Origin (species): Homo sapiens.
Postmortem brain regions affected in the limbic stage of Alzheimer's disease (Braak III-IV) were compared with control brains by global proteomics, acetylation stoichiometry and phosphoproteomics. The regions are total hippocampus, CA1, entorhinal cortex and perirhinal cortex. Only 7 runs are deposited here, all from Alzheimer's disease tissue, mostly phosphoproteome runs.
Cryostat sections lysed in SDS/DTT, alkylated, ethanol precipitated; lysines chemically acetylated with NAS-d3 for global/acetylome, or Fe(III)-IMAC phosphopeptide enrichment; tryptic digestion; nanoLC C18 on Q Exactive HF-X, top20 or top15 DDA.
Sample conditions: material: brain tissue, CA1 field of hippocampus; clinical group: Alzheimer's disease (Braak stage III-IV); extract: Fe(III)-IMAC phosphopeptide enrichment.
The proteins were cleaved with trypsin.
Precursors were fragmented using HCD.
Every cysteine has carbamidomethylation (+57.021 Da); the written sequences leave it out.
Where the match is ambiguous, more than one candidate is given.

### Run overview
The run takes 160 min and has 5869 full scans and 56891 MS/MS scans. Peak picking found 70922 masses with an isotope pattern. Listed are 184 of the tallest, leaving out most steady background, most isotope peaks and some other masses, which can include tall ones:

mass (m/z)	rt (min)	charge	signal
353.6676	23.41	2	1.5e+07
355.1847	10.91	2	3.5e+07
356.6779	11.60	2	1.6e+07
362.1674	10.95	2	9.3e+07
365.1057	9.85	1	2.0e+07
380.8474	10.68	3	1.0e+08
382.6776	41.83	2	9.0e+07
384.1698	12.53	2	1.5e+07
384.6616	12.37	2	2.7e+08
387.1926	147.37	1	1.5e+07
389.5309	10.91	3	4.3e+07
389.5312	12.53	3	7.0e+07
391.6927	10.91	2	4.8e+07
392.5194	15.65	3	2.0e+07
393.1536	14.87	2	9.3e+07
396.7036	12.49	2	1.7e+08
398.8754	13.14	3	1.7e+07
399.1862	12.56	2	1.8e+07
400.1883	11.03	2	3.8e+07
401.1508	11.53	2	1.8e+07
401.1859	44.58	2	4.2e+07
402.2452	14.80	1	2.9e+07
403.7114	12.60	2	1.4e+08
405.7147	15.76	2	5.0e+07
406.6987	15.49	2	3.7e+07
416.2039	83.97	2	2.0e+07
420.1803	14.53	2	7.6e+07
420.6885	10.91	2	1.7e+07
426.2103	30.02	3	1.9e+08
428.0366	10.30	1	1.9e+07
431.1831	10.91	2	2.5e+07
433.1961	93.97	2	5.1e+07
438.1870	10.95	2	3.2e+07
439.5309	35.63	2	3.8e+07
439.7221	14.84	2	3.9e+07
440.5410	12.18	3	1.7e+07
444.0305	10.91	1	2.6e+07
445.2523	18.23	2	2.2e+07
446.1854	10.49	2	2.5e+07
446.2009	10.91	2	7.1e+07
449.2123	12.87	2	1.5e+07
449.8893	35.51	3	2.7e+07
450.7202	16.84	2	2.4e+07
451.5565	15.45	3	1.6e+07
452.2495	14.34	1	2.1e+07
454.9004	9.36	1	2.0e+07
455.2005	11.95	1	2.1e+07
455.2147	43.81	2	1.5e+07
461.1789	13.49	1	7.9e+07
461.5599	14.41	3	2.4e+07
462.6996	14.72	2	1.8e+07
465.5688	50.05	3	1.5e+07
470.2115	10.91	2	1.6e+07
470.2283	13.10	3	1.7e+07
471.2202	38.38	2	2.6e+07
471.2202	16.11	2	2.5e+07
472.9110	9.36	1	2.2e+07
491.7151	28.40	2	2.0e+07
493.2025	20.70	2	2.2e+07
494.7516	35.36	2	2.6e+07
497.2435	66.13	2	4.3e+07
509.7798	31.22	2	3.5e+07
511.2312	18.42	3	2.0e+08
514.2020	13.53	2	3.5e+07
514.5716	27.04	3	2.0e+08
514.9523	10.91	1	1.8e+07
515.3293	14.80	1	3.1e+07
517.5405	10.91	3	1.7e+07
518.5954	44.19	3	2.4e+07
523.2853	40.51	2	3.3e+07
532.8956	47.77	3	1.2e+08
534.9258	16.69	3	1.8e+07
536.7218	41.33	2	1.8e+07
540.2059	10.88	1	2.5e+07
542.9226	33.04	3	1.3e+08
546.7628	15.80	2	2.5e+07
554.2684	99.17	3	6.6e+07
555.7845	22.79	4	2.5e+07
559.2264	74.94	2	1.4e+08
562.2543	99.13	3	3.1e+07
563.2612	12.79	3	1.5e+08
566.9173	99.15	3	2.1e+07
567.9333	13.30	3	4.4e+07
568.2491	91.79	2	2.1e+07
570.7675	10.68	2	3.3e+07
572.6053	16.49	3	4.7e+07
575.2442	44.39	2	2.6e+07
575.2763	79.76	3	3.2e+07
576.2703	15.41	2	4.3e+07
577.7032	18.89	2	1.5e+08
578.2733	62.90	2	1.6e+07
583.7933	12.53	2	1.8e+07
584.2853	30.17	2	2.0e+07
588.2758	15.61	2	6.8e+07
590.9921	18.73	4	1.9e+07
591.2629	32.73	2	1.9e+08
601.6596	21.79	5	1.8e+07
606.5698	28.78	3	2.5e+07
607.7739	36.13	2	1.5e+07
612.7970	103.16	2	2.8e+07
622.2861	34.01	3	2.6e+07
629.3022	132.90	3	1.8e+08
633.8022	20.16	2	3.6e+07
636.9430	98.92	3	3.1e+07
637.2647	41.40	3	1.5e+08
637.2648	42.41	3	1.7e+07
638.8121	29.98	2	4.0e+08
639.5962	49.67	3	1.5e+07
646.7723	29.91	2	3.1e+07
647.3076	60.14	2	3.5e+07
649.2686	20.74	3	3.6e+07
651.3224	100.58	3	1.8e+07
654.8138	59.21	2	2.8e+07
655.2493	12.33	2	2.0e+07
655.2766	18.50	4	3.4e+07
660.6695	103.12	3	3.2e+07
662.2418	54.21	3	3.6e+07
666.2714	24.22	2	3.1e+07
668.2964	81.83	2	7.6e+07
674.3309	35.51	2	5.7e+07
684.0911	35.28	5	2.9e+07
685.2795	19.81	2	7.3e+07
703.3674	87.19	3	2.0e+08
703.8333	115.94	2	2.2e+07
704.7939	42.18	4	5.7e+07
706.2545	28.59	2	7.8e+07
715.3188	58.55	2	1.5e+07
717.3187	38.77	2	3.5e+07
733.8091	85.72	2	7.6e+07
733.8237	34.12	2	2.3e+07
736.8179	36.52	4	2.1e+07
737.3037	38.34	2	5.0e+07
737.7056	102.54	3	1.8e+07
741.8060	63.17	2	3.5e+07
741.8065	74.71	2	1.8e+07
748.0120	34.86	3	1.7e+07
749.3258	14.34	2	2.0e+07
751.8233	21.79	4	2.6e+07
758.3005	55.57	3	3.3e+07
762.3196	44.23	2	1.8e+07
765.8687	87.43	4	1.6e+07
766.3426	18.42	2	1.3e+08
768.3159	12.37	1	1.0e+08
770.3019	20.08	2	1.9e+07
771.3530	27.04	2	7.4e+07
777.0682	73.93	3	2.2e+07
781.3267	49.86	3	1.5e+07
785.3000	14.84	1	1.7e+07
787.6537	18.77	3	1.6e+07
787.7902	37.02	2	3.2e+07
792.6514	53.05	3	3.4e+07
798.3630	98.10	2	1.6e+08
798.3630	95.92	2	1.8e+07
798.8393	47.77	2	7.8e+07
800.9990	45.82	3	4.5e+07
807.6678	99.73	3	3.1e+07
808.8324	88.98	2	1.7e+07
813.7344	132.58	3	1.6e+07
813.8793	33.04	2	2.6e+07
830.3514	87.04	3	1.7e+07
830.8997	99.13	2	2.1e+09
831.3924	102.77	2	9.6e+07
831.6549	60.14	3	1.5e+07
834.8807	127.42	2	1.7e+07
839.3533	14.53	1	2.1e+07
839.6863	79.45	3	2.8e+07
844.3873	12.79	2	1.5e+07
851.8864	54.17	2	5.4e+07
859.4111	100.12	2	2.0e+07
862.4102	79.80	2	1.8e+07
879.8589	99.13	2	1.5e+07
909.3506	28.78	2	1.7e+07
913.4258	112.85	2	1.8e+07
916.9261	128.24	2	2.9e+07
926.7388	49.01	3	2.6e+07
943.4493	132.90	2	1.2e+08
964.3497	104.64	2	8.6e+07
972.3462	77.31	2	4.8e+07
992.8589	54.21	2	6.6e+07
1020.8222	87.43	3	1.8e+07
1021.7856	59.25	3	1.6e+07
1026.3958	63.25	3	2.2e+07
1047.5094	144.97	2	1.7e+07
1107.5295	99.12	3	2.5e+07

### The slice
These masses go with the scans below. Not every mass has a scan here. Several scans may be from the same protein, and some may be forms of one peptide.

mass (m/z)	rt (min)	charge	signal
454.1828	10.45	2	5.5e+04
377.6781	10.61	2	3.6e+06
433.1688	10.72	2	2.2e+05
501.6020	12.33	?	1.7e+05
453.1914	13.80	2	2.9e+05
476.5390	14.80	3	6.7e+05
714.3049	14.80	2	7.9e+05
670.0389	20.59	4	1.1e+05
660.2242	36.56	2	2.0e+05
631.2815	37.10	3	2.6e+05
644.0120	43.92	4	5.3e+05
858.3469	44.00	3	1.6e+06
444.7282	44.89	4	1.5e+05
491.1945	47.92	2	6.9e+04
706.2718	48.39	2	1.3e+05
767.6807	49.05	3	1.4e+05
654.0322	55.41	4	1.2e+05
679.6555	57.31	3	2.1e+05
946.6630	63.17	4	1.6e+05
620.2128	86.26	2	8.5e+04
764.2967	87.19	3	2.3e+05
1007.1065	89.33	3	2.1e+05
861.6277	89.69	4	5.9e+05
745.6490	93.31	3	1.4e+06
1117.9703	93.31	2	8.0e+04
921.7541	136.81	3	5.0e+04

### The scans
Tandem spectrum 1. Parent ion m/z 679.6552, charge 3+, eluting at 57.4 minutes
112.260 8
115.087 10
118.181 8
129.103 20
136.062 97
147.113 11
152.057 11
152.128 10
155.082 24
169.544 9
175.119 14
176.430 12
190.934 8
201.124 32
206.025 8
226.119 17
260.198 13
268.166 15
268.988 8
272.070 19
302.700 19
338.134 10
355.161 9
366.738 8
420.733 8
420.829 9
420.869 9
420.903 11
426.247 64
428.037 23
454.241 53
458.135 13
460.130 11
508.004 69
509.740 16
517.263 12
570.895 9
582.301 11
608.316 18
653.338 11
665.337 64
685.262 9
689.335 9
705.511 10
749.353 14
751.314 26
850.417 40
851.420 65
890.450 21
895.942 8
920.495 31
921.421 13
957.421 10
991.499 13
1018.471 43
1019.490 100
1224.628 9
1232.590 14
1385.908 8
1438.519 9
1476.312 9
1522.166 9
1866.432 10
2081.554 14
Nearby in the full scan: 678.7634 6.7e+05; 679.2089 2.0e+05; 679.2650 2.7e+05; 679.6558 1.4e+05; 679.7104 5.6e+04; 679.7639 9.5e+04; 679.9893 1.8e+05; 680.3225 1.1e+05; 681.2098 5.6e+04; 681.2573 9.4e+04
Shortlist:
  RPAEPGGPQEPGLASS[+79.9663]PPGR, probability 85%
  RPAEPGGPQEPGLAS[+79.9663]SPPGR, probability 15%
The site of the modification is ambiguous.
From: ATP-binding cassette sub-family A member 2 (ABCA2, Q9BZC7)
Matched peaks, assuming the first:
mz,ion
1019.49,b10+
426.25,y4+
665.34,b7+
454.24,b4+
1018.47,y10+
920.50,y10-H3PO4+
751.31,y7+
890.45,b9+
608.32,b6+
509.74,y10++
268.17,int PGL
175.12,y1+
991.50,a10+
921.42,y9+
582.30,y6-H3PO4+
653.34,y7-H3PO4+
355.16,int PQE

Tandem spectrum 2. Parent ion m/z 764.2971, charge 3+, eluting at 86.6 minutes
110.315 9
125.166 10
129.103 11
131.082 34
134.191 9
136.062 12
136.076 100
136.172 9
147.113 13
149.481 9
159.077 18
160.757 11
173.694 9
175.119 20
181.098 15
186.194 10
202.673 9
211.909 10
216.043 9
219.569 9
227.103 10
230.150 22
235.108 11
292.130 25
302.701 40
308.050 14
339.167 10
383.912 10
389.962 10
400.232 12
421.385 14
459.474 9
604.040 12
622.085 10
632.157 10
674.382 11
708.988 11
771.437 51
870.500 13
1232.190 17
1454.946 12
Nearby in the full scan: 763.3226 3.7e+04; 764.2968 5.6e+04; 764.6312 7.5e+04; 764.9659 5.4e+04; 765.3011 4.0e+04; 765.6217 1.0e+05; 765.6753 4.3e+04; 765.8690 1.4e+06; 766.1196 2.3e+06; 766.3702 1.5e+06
Shortlist:
  SAYQEYDS[+79.9663]DS[+79.9663]DVPEELKR, probability 35%
  SAYQEY[+79.9663]DS[+79.9663]DSDVPEELKR, probability 15%
  SAY[+79.9663]QEYDS[+79.9663]DSDVPEELKR, probability 10%
  SAYQEY[+79.9663]DSDS[+79.9663]DVPEELKR, probability 10%
The site of the modification is ambiguous.
From: Syndetin (VPS50, Q96JG6), if the peptide is right
Matched peaks, assuming the first:
mz,ion
136.08,imm Y
771.44,y6+
131.08,a2+
175.12,y1+
159.08,b2+
870.50,y7+
674.38,y5+

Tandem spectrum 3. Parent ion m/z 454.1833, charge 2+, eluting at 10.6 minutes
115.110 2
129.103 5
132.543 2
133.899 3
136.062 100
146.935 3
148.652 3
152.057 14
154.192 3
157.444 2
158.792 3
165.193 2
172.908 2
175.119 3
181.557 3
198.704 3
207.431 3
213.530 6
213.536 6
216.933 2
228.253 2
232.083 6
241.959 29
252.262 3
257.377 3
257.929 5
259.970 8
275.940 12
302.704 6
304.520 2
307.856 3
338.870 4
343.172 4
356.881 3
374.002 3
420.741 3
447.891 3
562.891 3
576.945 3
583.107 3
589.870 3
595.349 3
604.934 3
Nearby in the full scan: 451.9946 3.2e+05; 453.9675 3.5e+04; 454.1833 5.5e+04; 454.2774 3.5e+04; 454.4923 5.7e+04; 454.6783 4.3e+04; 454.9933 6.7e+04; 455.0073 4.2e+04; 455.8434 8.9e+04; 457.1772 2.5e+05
Shortlist: no confident match

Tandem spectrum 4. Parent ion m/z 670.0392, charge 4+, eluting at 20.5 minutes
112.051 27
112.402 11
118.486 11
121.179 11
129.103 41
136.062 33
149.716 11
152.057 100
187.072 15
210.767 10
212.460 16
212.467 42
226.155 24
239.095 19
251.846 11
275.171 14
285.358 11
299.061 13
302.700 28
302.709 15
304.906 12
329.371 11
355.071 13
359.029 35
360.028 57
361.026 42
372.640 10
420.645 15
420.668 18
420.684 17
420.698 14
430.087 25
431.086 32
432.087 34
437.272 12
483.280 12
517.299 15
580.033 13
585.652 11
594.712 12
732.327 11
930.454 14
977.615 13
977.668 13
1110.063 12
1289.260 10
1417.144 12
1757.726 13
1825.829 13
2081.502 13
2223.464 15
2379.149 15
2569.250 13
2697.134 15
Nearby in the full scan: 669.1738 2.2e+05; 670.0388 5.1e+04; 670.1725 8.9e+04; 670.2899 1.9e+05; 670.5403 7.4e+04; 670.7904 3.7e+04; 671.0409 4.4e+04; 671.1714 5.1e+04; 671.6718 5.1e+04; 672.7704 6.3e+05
Shortlist:
  ADGSHREDDEDS[+79.9663]KPKPNSDLEAGK, probability 30%
  ADGS[+79.9663]HREDDEDSKPKPNSDLEAGK, probability 25%
The site of the modification is ambiguous.
From: Sodium channel protein type 8 subunit alpha (SCN8A, Q9UQD0), if the peptide is right
Matched peaks, assuming the first:
mz,ion
129.10,y1-H2O+
517.30,y5+
187.07,b2+
275.17,y3+
930.45,y9+

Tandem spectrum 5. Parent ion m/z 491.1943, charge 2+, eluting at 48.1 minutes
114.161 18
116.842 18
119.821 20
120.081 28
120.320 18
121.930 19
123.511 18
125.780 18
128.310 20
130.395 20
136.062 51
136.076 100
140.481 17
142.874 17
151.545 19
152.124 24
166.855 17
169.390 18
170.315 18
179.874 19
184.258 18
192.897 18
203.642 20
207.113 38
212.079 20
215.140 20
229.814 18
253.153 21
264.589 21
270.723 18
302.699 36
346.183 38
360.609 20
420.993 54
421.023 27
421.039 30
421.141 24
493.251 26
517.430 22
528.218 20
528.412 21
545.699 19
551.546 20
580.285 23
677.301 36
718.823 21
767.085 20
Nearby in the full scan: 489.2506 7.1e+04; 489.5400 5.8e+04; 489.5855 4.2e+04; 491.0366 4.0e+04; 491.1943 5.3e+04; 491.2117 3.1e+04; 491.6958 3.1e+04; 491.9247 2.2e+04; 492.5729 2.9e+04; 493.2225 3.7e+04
Shortlist:
  AYS[+79.9663]SFGGGR, probability 75%
  AY[+79.9663]SSFGGGR, probability 15%
The site of the modification is ambiguous.
From: Eukaryotic translation initiation factor 4H (EIF4H, Q15056)
Matched peaks, assuming the first:
mz,ion
136.08,imm Y
346.18,y4+
207.11,a2+
120.08,imm F
493.25,y5+
580.29,y6+

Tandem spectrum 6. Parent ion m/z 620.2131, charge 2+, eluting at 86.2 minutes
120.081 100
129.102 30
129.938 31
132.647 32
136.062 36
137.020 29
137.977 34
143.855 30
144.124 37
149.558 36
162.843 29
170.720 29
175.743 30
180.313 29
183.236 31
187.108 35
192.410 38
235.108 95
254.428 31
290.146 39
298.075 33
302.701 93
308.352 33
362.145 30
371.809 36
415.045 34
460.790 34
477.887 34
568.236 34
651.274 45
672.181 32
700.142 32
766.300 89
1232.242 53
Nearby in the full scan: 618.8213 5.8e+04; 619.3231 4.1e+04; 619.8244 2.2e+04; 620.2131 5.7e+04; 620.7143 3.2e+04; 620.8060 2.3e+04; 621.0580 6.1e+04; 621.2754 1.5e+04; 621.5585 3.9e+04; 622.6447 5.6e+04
Shortlist:
  [+42.0106]-ADFDT[+79.9663]YDDR, probability 99%
From: Eukaryotic translation initiation factor 4H (EIF4H, Q15056)
Matched peaks:
mz,ion
120.08,imm F
766.30,y6-H3PO4+
651.27,y5-H3PO4+
290.15,y2+
568.24,y4+
672.18,b5+

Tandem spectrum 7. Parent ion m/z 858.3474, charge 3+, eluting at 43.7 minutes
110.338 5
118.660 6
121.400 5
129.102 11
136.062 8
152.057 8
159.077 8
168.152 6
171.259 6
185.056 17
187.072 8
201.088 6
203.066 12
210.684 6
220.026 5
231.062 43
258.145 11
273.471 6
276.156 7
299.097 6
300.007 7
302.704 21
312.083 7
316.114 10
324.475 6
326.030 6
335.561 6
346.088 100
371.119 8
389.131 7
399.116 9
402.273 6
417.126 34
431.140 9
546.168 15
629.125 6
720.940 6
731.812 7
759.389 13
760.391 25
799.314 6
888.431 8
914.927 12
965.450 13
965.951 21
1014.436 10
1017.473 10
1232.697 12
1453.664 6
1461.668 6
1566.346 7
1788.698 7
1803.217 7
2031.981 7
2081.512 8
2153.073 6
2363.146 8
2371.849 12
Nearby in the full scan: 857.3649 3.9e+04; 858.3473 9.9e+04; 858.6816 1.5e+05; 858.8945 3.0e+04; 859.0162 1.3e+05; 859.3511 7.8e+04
Shortlist:
  DDDAETGLT[+79.9663]DGEEKEEPKEEEK, probability 85%
  DDDAET[+79.9663]GLTDGEEKEEPKEEEK, probability 5%
The site of the modification is ambiguous.
From: Synaptotagmin-1 (SYT1, P21579)
Matched peaks, assuming the first:
mz,ion
346.09,b3+
231.06,b2+
417.13,b4+
965.95,y17-H3PO4++ isotope
546.17,b5+
759.39,y6+
965.45,y17-H3PO4++
914.93,y16-H3PO4++
203.07,a2+
258.15,y2-H2O+
129.10,y1-H2O+
316.11,int DAE
1014.44,y17++
1017.47,y8+
399.12,b4-H2O+
431.14,int DDAE
888.43,y7+
159.08,int TG
187.07,int DA
389.13,a4+
276.16,y2+
799.31,b8-H2O+
201.09,int AE

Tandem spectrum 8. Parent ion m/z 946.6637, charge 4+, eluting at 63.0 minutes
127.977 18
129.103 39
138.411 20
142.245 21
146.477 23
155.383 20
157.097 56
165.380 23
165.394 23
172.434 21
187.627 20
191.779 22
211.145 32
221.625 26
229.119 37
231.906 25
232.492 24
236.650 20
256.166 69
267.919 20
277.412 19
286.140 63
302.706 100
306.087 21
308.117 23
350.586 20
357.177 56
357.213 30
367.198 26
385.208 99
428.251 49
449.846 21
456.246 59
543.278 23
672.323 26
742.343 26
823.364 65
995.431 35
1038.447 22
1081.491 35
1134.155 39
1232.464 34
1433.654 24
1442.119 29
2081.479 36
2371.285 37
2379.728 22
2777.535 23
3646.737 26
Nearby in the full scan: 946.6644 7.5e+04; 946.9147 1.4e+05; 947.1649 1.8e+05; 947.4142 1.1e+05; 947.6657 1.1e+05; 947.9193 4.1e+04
Shortlist:
  VGVEASEET[+79.9663]PQTSSSSARPGTPSDHQSQEASQFER, probability 25%
  VGVEASEETPQTS[+79.9663]SSSARPGTPSDHQSQEASQFER, probability 5%
  VGVEASEETPQTSS[+79.9663]SSARPGTPSDHQSQEASQFER, probability 5%
  VGVEASEETPQTSSSSARPGT[+79.9663]PSDHQSQEASQFER, probability 5%
The site of the modification is ambiguous.
From: GRB10-interacting GYF protein 2 (GIGYF2, Q6Y7W6), if the peptide is right
Matched peaks, assuming the first:
mz,ion
385.21,b4+
256.17,b3+
823.36,y14++
286.14,int GVE
456.25,b5+
157.10,b2+
357.18,int GVEA
428.25,a5+
129.10,a2+
1081.49,y9+
357.21,a4+
367.20,b4-H2O+
672.32,b7+
543.28,b6+

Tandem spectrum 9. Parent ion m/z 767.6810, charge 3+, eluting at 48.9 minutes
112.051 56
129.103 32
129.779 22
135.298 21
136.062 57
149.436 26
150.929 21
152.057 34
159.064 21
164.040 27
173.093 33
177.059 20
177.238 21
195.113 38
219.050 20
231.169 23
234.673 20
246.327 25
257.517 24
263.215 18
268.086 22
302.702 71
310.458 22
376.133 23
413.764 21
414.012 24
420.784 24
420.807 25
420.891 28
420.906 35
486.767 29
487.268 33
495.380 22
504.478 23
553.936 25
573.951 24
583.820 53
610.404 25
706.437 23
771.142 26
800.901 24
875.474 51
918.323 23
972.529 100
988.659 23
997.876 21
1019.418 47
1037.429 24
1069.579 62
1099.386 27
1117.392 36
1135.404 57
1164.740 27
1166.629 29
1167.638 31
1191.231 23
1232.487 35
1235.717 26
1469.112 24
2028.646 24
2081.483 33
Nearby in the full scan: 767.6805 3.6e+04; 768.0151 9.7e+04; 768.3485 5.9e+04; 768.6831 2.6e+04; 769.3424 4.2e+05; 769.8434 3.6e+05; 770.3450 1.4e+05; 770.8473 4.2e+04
Shortlist:
  S[+79.9663]HSGTSPDNTAPPPPPPRPQPS, probability 30%
  SHSGTS[+79.9663]PDNTAPPPPPPRPQPS, probability 15%
  SHS[+79.9663]GTSPDNTAPPPPPPRPQPS, probability 5%
The site of the modification is ambiguous.
From: RalBP1-associated Eps domain-containing protein 1 (REPS1, Q96D71), if the peptide is right
Matched peaks, assuming the first:
mz,ion
972.53,y9+
1069.58,y10+
1135.40,b11+
583.82,y11++
875.47,y8+
1117.39,b11-H2O+
487.27,y9++ isotope
1167.64,y11+ isotope
486.77,y9++
1166.63,y11+
1037.43,b11-H3PO4+

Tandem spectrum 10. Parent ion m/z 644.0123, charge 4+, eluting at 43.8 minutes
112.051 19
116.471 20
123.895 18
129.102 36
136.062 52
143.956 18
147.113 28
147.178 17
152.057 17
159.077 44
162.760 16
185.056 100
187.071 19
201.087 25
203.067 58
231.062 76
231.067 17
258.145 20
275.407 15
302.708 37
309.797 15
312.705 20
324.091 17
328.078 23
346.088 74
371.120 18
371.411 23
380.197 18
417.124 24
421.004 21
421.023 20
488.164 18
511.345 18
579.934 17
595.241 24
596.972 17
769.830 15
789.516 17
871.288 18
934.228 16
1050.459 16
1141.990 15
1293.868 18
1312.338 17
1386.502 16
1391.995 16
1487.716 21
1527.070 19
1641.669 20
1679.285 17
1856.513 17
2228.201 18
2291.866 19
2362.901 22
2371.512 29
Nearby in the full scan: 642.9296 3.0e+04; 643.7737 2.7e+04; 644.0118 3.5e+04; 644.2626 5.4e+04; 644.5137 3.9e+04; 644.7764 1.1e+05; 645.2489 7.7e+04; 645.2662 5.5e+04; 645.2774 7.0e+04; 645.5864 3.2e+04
Shortlist:
  DDDAETGLT[+79.9663]DGEEKEEPKEEEK, probability 40%
  DDDAET[+79.9663]GLTDGEEKEEPKEEEK, probability 20%
The site of the modification is ambiguous.
From: Synaptotagmin-1 (SYT1, P21579), if the peptide is right
Matched peaks, assuming the first:
mz,ion
231.06,b2+
346.09,b3+
203.07,a2+
129.10,y1-H2O+
147.11,y1+
417.12,b4+
328.08,b3-H2O+
258.15,y2-H2O+
380.20,y6++

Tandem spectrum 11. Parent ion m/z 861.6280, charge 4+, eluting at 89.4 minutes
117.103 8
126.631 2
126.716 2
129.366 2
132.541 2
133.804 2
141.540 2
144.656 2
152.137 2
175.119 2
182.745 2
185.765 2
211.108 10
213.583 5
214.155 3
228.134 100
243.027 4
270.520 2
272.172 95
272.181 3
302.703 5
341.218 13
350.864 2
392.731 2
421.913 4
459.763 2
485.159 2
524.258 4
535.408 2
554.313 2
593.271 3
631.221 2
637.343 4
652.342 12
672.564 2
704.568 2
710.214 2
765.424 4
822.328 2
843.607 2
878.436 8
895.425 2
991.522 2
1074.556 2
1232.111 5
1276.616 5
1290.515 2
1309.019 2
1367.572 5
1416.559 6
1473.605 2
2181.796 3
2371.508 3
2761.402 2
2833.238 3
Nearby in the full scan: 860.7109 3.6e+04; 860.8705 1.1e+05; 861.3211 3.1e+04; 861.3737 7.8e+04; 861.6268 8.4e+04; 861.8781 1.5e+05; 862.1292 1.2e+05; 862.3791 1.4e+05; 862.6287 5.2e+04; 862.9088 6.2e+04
Shortlist:
  VQIPVSRPDPEPVS[+79.9663]DNEEDSYDEEIHDPR, probability 30%
  VQIPVSRPDPEPVSDNEEDS[+79.9663]YDEEIHDPR, probability 25%
  VQIPVS[+79.9663]RPDPEPVSDNEEDSYDEEIHDPR, probability 25%
  VQIPVSRPDPEPVSDNEEDSY[+79.9663]DEEIHDPR, probability 5%
The site of the modification is ambiguous.
From: Tight junction protein 1 (TJP1, Q07157)
Matched peaks, assuming the first:
mz,ion
228.13,b2+
272.17,y2+
341.22,b3+
652.34,int PVSRPD
211.11,b2-NH3+
524.26,y4+
637.34,y5+
175.12,y1+
895.43,y7+

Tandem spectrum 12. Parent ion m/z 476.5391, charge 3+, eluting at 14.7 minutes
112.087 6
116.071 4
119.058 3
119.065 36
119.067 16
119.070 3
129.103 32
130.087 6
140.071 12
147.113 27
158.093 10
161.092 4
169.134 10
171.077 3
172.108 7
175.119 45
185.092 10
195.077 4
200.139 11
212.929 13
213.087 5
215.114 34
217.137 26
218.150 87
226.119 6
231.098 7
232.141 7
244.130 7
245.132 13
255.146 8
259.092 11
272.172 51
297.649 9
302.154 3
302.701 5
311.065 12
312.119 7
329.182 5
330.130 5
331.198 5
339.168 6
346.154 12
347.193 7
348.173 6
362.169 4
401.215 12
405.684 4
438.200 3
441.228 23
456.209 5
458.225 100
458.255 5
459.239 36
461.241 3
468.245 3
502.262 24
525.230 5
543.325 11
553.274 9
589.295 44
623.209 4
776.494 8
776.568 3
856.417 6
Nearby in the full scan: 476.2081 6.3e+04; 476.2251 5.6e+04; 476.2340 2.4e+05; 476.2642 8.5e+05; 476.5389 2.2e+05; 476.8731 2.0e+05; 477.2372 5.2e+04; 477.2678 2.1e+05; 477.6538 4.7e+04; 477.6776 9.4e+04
Shortlist:
  ETDKS[+79.9663]PTSTEPR, probability 95%
From: Centriole, cilia and spindle-associated protein (CCSAP, Q6IQ19)
Matched peaks:
mz,ion
272.17,y2+
175.12,y1+
589.30,y5+
502.26,y4+
401.22,y3+
158.09,y1-NH3+
255.15,y2-NH3+
231.10,b2+
856.42,y8-H3PO4+
112.09,imm R-NH3
456.21,b4-H2O+
213.09,b2-H2O+
623.21,b5-H2O+

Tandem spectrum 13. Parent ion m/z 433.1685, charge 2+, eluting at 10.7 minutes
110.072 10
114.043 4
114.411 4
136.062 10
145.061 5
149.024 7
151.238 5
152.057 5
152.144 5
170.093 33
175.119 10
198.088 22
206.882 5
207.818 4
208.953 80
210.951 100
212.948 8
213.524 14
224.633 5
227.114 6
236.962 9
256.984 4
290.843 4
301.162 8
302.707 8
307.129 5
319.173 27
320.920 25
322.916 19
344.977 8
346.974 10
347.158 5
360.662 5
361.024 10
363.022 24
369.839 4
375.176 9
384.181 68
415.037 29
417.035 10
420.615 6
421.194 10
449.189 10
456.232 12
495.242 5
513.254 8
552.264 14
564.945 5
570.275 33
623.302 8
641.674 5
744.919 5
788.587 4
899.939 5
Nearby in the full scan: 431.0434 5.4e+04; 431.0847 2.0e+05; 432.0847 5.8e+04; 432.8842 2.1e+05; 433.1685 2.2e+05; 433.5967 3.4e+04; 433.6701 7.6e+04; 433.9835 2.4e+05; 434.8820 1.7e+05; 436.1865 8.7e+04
Shortlist:
  GS[+79.9663]AGGHGSR, probability 99%
From: Eukaryotic translation initiation factor 4H (EIF4H, Q15056)
Matched peaks:
mz,ion
384.18,p-H3PO4++
570.28,y6+
319.17,y3+
198.09,b3-H3PO4+
552.26,y6-H2O+
456.23,y4+
175.12,y1+
110.07,imm H
449.19,b6-H3PO4+
301.16,y3-H2O+
623.30,y7-H2O+
513.25,y5+
495.24,y5-H2O+

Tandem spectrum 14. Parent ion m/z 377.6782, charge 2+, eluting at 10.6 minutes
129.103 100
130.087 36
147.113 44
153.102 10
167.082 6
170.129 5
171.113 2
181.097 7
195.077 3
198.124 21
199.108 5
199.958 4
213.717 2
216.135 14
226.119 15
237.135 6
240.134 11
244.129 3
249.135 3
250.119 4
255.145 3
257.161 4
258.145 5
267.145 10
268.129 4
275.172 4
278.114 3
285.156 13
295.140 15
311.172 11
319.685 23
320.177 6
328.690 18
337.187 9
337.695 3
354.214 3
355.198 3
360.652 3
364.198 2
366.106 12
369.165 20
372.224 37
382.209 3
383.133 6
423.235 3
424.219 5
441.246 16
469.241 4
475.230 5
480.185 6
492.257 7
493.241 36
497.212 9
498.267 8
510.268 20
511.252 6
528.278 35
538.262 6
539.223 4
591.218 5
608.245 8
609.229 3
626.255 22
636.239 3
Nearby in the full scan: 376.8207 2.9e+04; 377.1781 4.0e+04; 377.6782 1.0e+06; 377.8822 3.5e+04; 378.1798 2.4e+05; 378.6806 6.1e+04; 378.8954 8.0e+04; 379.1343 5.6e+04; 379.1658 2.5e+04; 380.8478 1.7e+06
Shortlist:
  KSS[+79.9663]AGPK, probability 60%
From: Apoptosis inhibitor 5 (API5, Q9BZZ5), if the peptide is right
Matched peaks:
mz,ion
129.10,y1-H2O+
147.11,y1+
372.22,y4+
130.09,y1-NH3+
528.28,y6-H3PO4+
626.26,y6+
198.12,b2-H2O+
369.17,p-NH3++
510.27,b6-H3PO4+
328.69,p-H3PO4++
441.25,y5-H3PO4+
226.12,int AGP
216.14,b2+
285.16,b3-H3PO4+
366.11,b3-NH3+
608.25,b6+
383.13,b3+
591.22,b6-NH3+
199.11,b2-NH3+
539.22,y5+
609.23,y6-NH3+
354.21,y4-H2O+
355.20,y4-NH3+

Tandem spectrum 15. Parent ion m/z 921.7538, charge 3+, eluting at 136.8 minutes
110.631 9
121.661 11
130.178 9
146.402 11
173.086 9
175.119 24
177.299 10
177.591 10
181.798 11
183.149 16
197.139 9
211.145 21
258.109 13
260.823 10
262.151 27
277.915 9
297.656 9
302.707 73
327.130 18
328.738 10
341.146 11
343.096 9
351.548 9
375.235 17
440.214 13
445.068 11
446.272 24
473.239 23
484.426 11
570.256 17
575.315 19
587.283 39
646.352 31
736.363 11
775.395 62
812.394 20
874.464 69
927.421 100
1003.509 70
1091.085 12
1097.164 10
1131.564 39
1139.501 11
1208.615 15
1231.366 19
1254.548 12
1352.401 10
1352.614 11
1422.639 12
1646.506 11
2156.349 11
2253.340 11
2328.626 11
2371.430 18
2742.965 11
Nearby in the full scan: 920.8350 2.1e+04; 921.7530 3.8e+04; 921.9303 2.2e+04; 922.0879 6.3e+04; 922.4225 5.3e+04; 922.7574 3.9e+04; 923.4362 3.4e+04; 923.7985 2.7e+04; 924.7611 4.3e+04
Shortlist:
  PLFDNPQDPDNVS[+79.9663]LQEVEAEALSR, probability 99%
From: ATP-binding cassette sub-family A member 2 (ABCA2, Q9BZC7)
Matched peaks:
mz,ion
927.42,b8+
1003.51,y9+
874.46,y8+
775.40,y7+
1131.56,y10+
587.28,b5+
646.35,y6+
262.15,y2+
175.12,y1+
446.27,y4+
473.24,b4+
211.15,b2+
812.39,b7+
575.32,y5+
327.13,int DNP
570.26,b5-NH3+
375.24,y3+
183.15,a2+
258.11,int QE
1139.50,b10+
341.15,int PQD
1352.61,b12+

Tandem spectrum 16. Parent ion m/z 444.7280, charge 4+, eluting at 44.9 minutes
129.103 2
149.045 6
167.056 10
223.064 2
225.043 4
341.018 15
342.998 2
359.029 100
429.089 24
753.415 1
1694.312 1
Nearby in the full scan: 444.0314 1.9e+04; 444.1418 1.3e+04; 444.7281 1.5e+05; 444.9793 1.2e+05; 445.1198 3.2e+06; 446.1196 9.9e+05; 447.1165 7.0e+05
Shortlist:
  GSDNHSPISKYTIQTK, probability 60%
From: Contactin-1 (CNTN1, Q12860), if the peptide is right
Matched peaks:
mz,ion
129.10,y1-H2O+
753.42,y6+

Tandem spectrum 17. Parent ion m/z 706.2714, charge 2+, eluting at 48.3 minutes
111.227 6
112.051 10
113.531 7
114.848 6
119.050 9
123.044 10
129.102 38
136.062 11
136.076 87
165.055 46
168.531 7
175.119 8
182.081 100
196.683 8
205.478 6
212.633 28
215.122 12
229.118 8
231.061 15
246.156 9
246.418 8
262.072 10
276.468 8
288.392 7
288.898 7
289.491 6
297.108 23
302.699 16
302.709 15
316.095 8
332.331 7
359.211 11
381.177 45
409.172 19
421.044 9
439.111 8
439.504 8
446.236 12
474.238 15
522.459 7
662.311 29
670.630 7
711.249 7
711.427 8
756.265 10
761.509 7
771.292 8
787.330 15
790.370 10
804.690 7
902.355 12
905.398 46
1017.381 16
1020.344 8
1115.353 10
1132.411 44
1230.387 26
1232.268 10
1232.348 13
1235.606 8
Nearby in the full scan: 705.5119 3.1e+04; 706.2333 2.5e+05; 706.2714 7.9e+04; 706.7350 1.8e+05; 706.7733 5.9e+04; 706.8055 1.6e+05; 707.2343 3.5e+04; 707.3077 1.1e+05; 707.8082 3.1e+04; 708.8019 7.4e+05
Shortlist:
  [-17.0265]-QES[+79.9663]VDQSEEAAR, probability 90%
From: Spectrin beta chain, non-erythrocytic 4 (SPTBN4, Q9H254)
Matched peaks:
mz,ion
905.40,y8+
662.31,y6+
409.17,b4-H3PO4+
446.24,y4+
790.37,y7+
246.16,y2+
175.12,y1+

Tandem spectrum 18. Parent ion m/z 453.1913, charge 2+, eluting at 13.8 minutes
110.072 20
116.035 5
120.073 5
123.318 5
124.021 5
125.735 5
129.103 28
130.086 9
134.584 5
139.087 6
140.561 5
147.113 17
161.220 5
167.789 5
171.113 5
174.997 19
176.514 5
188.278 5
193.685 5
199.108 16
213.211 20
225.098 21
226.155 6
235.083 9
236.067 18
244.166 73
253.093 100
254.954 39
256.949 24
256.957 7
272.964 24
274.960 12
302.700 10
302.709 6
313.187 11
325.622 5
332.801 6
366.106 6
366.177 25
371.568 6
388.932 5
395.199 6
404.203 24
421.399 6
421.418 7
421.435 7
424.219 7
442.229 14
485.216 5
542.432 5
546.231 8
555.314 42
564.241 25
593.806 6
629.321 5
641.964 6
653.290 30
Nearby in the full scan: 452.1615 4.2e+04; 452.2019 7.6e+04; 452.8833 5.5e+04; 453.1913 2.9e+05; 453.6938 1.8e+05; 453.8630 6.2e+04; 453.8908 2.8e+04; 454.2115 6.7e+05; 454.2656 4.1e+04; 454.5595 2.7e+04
Shortlist:
  DHIES[+79.9663]PK, probability 99%
From: Calmodulin-regulated spectrin-associated protein 2 (CAMSAP2, Q08AD1)
Matched peaks:
mz,ion
253.09,b2+
244.17,y2+
555.31,y5-H3PO4+
653.29,y5+
129.10,y1-H2O+
366.18,b3+
564.24,b5-H3PO4+
404.20,p-H3PO4++
225.10,a2+
110.07,imm H
147.11,y1+
442.23,y4-H3PO4+
313.19,y3-H3PO4+
130.09,y1-NH3+
235.08,b2-H2O+
226.16,y2-H2O+

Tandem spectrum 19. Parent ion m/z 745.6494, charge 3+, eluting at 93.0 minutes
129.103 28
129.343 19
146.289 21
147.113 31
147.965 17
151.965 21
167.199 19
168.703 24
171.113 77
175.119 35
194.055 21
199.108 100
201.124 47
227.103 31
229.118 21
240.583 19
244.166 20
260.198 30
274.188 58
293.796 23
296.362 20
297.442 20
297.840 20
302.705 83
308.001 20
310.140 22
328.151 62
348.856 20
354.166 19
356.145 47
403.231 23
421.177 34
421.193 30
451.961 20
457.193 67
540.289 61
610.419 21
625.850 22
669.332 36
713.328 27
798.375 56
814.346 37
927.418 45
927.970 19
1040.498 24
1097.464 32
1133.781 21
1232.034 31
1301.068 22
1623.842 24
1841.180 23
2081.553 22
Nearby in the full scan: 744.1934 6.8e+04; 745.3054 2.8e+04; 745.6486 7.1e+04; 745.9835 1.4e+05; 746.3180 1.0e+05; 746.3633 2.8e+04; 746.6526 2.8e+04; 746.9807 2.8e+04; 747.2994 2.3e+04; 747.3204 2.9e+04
Shortlist:
  TPEELEDVS[+79.9663]DLEEEHEVR, probability 98%
From: Catenin alpha-3 (CTNNA3, Q9UI47)
Matched peaks:
mz,ion
199.11,b2+
171.11,a2+
457.19,b4+
328.15,b3+
540.29,y4+
274.19,y2+
798.38,y6+
201.12,int DL-CO
356.15,int PEE
927.42,y7+
814.35,b7+
669.33,y5+
175.12,y1+
1097.46,b10-H3PO4+
227.10,int PE
1040.50,y8+
403.23,y3+
310.14,b3-H2O+
229.12,int DL

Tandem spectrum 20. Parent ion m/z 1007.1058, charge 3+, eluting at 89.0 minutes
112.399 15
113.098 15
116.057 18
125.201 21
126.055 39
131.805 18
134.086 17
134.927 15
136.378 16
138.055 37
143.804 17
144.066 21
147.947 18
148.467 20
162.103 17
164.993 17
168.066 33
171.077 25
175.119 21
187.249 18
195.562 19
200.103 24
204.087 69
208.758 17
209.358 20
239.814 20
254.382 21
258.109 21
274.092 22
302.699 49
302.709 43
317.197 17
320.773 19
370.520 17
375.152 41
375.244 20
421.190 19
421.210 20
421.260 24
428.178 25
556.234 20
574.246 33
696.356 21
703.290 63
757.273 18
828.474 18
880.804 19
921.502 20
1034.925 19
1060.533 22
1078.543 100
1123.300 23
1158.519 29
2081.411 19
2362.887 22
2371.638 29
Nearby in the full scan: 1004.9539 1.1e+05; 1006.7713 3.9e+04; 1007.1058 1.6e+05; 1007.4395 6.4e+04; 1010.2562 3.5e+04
Shortlist:
  TSADAQEPASPVVS[+79.9663]PQQS[+79.9663]PPTSPHTWR via the M+1 peak, probability 35%
  TSADAQEPAS[+79.9663]PVVSPQQS[+79.9663]PPTSPHTWR via the M+1 peak, probability 15%
  TSADAQEPAS[+79.9663]PVVS[+79.9663]PQQSPPTSPHTWR via the M+1 peak, probability 5%
The site of the modification is ambiguous.
From: RalBP1-associated Eps domain-containing protein 1 (REPS1, Q96D71), if the peptide is right
Matched peaks, assuming the first:
mz,ion
1078.54,y9+
703.29,b7+
375.15,b4+
574.25,b6+
1158.52,y20++
171.08,b2-H2O+
428.18,b5-H2O+
1060.53,y9-H2O+
175.12,y1+
696.36,y5+
258.11,int ADA
556.23,b6-H2O+

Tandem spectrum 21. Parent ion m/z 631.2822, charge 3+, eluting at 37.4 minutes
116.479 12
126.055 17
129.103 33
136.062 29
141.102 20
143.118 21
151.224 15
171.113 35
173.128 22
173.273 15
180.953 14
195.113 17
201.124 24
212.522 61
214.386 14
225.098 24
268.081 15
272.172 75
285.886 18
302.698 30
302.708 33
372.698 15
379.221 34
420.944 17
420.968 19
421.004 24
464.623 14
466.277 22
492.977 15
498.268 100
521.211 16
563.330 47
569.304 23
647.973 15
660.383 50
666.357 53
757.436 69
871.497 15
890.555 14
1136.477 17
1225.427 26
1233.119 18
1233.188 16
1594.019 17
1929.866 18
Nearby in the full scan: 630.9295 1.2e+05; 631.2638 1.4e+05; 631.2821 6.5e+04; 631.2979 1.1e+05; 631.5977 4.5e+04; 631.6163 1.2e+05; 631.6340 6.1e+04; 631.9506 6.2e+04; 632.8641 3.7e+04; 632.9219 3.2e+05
Shortlist:
  SHSGTS[+79.9663]PDNTAPPPPPPR, probability 55%
  SHSGT[+79.9663]SPDNTAPPPPPPR, probability 15%
  SHS[+79.9663]GTSPDNTAPPPPPPR, probability 10%
  SHSGTSPDNT[+79.9663]APPPPPPR, probability 5%
The site of the modification is ambiguous.
From: RalBP1-associated Eps domain-containing protein 1 (REPS1, Q96D71)
Matched peaks, assuming the first:
mz,ion
272.17,y2+
757.44,y7+
660.38,y6+
563.33,y5+
379.22,y7++
225.10,b2+
466.28,y4+

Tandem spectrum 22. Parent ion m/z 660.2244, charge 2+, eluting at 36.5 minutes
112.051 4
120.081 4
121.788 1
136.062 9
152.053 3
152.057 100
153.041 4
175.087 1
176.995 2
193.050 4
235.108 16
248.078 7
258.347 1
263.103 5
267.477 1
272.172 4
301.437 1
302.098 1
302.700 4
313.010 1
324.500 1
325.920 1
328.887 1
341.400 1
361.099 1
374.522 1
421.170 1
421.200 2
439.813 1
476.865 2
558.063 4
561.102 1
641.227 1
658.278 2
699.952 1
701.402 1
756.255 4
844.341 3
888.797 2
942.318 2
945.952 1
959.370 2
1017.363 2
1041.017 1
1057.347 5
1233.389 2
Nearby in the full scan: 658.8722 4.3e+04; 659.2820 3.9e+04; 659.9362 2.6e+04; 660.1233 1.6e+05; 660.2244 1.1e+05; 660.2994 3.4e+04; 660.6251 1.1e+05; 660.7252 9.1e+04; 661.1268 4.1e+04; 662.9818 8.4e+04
Shortlist:
  DFDGEDSDS[+79.9663]PR, probability 80%
  DFDGEDS[+79.9663]DSPR, probability 20%
The site of the modification is ambiguous.
From: Isoform 2 of Serine/threonine-protein kinase MRCK alpha (CDC42BPA, Q5VT25-2) (or a close relative)
Matched peaks, assuming the first:
mz,ion
235.11,a2+
263.10,b2+
1057.35,y9+
120.08,imm F
756.26,y6+
272.17,y2+
844.34,y8-H3PO4+
942.32,y8+
959.37,y9-H3PO4+
658.28,y6-H3PO4+
641.23,y5+
302.10,int DGE

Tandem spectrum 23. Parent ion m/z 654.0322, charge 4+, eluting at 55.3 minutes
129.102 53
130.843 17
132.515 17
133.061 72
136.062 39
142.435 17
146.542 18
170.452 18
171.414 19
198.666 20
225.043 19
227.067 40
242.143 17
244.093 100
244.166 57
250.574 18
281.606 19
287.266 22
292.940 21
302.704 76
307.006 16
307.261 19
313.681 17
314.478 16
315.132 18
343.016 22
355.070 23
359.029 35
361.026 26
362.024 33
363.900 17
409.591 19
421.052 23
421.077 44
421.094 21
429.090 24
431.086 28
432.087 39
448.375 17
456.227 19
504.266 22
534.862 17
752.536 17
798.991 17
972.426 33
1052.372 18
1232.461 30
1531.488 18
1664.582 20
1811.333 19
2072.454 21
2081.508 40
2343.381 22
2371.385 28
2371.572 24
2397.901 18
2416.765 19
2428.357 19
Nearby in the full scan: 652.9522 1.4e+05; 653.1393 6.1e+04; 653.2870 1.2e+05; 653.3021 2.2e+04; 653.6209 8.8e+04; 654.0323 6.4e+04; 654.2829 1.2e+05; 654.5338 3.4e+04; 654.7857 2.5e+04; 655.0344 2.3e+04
Shortlist:
  DQALKDDDAETGLT[+79.9663]DGEEKEEPK, probability 35%
  DQALKDDDAET[+79.9663]GLTDGEEKEEPK, probability 25%
The site of the modification is ambiguous.
From: Synaptotagmin-1 (SYT1, P21579), if the peptide is right
Matched peaks, assuming the first:
mz,ion
244.09,b2+
244.17,y2+
129.10,y1-H2O+
227.07,b2-NH3+
972.43,b9+
315.13,b3+

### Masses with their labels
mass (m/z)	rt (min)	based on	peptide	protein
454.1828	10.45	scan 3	not assigned	-
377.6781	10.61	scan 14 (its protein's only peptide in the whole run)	KSS[+79.9663]AGPK (uncertain)	API5, if the peptide is right (rests on one peptide)
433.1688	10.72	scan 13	GS[+79.9663]AGGHGSR	EIF4H
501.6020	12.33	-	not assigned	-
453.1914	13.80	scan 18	DHIES[+79.9663]PK	CAMSAP2
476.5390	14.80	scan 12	ETDKS[+79.9663]PTSTEPR	CCSAP
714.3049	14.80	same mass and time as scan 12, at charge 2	ETDKS[+79.9663]PTSTEPR	CCSAP
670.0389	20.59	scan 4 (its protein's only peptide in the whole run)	ADGSHREDDEDS[+79.9663]KPKPNSDLEAGK (only a guess)	SCN8A, if the peptide is right (rests on one peptide)
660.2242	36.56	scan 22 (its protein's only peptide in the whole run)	DFDGEDSDS[+79.9663]PR (site uncertain)	CDC42BPA (or a close relative) (rests on one peptide)
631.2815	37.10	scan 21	SHSGTS[+79.9663]PDNTAPPPPPPR (site uncertain)	REPS1
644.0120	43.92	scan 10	DDDAETGLT[+79.9663]DGEEKEEPKEEEK (only a guess)	SYT1, if the peptide is right
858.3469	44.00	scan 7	DDDAETGLT[+79.9663]DGEEKEEPKEEEK (site uncertain)	SYT1
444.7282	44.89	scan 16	GSDNHSPISKYTIQTK (uncertain)	CNTN1, if the peptide is right
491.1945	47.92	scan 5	AYS[+79.9663]SFGGGR (site uncertain)	EIF4H
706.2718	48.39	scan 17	[-17.0265]-QES[+79.9663]VDQSEEAAR	SPTBN4
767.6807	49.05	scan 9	S[+79.9663]HSGTSPDNTAPPPPPPRPQPS (only a guess)	REPS1, if the peptide is right
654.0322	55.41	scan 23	DQALKDDDAETGLT[+79.9663]DGEEKEEPK (only a guess)	SYT1, if the peptide is right
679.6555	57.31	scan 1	RPAEPGGPQEPGLASS[+79.9663]PPGR (site uncertain)	ABCA2
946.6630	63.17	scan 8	VGVEASEET[+79.9663]PQTSSSSARPGTPSDHQSQEASQFER (only a guess)	GIGYF2, if the peptide is right
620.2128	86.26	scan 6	[+42.0106]-ADFDT[+79.9663]YDDR	EIF4H
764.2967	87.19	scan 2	SAYQEYDS[+79.9663]DS[+79.9663]DVPEELKR (only a guess)	VPS50, if the peptide is right
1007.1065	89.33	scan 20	TSADAQEPASPVVS[+79.9663]PQQS[+79.9663]PPTSPHTWR via the M+1 peak (only a guess)	REPS1, if the peptide is right
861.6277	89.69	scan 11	VQIPVSRPDPEPVS[+79.9663]DNEEDSYDEEIHDPR (site uncertain)	TJP1
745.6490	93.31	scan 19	TPEELEDVS[+79.9663]DLEEEHEVR	CTNNA3
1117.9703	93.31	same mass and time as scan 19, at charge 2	TPEELEDVS[+79.9663]DLEEEHEVR	CTNNA3
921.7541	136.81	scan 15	PLFDNPQDPDNVS[+79.9663]LQEVEAEALSR	ABCA2

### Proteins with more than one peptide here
- Scans 1 and 15: 2 peptides of ATP-binding cassette sub-family A member 2 (ABCA2, Q9BZC7). These scans cover residues 1223-1242 and 1398-1421 of its 2435 residues.
- Scans 5, 6 and 13: 3 peptides of Eukaryotic translation initiation factor 4H (EIF4H, Q15056). These scans cover residues 2-19 and 23-31 of its 248 residues.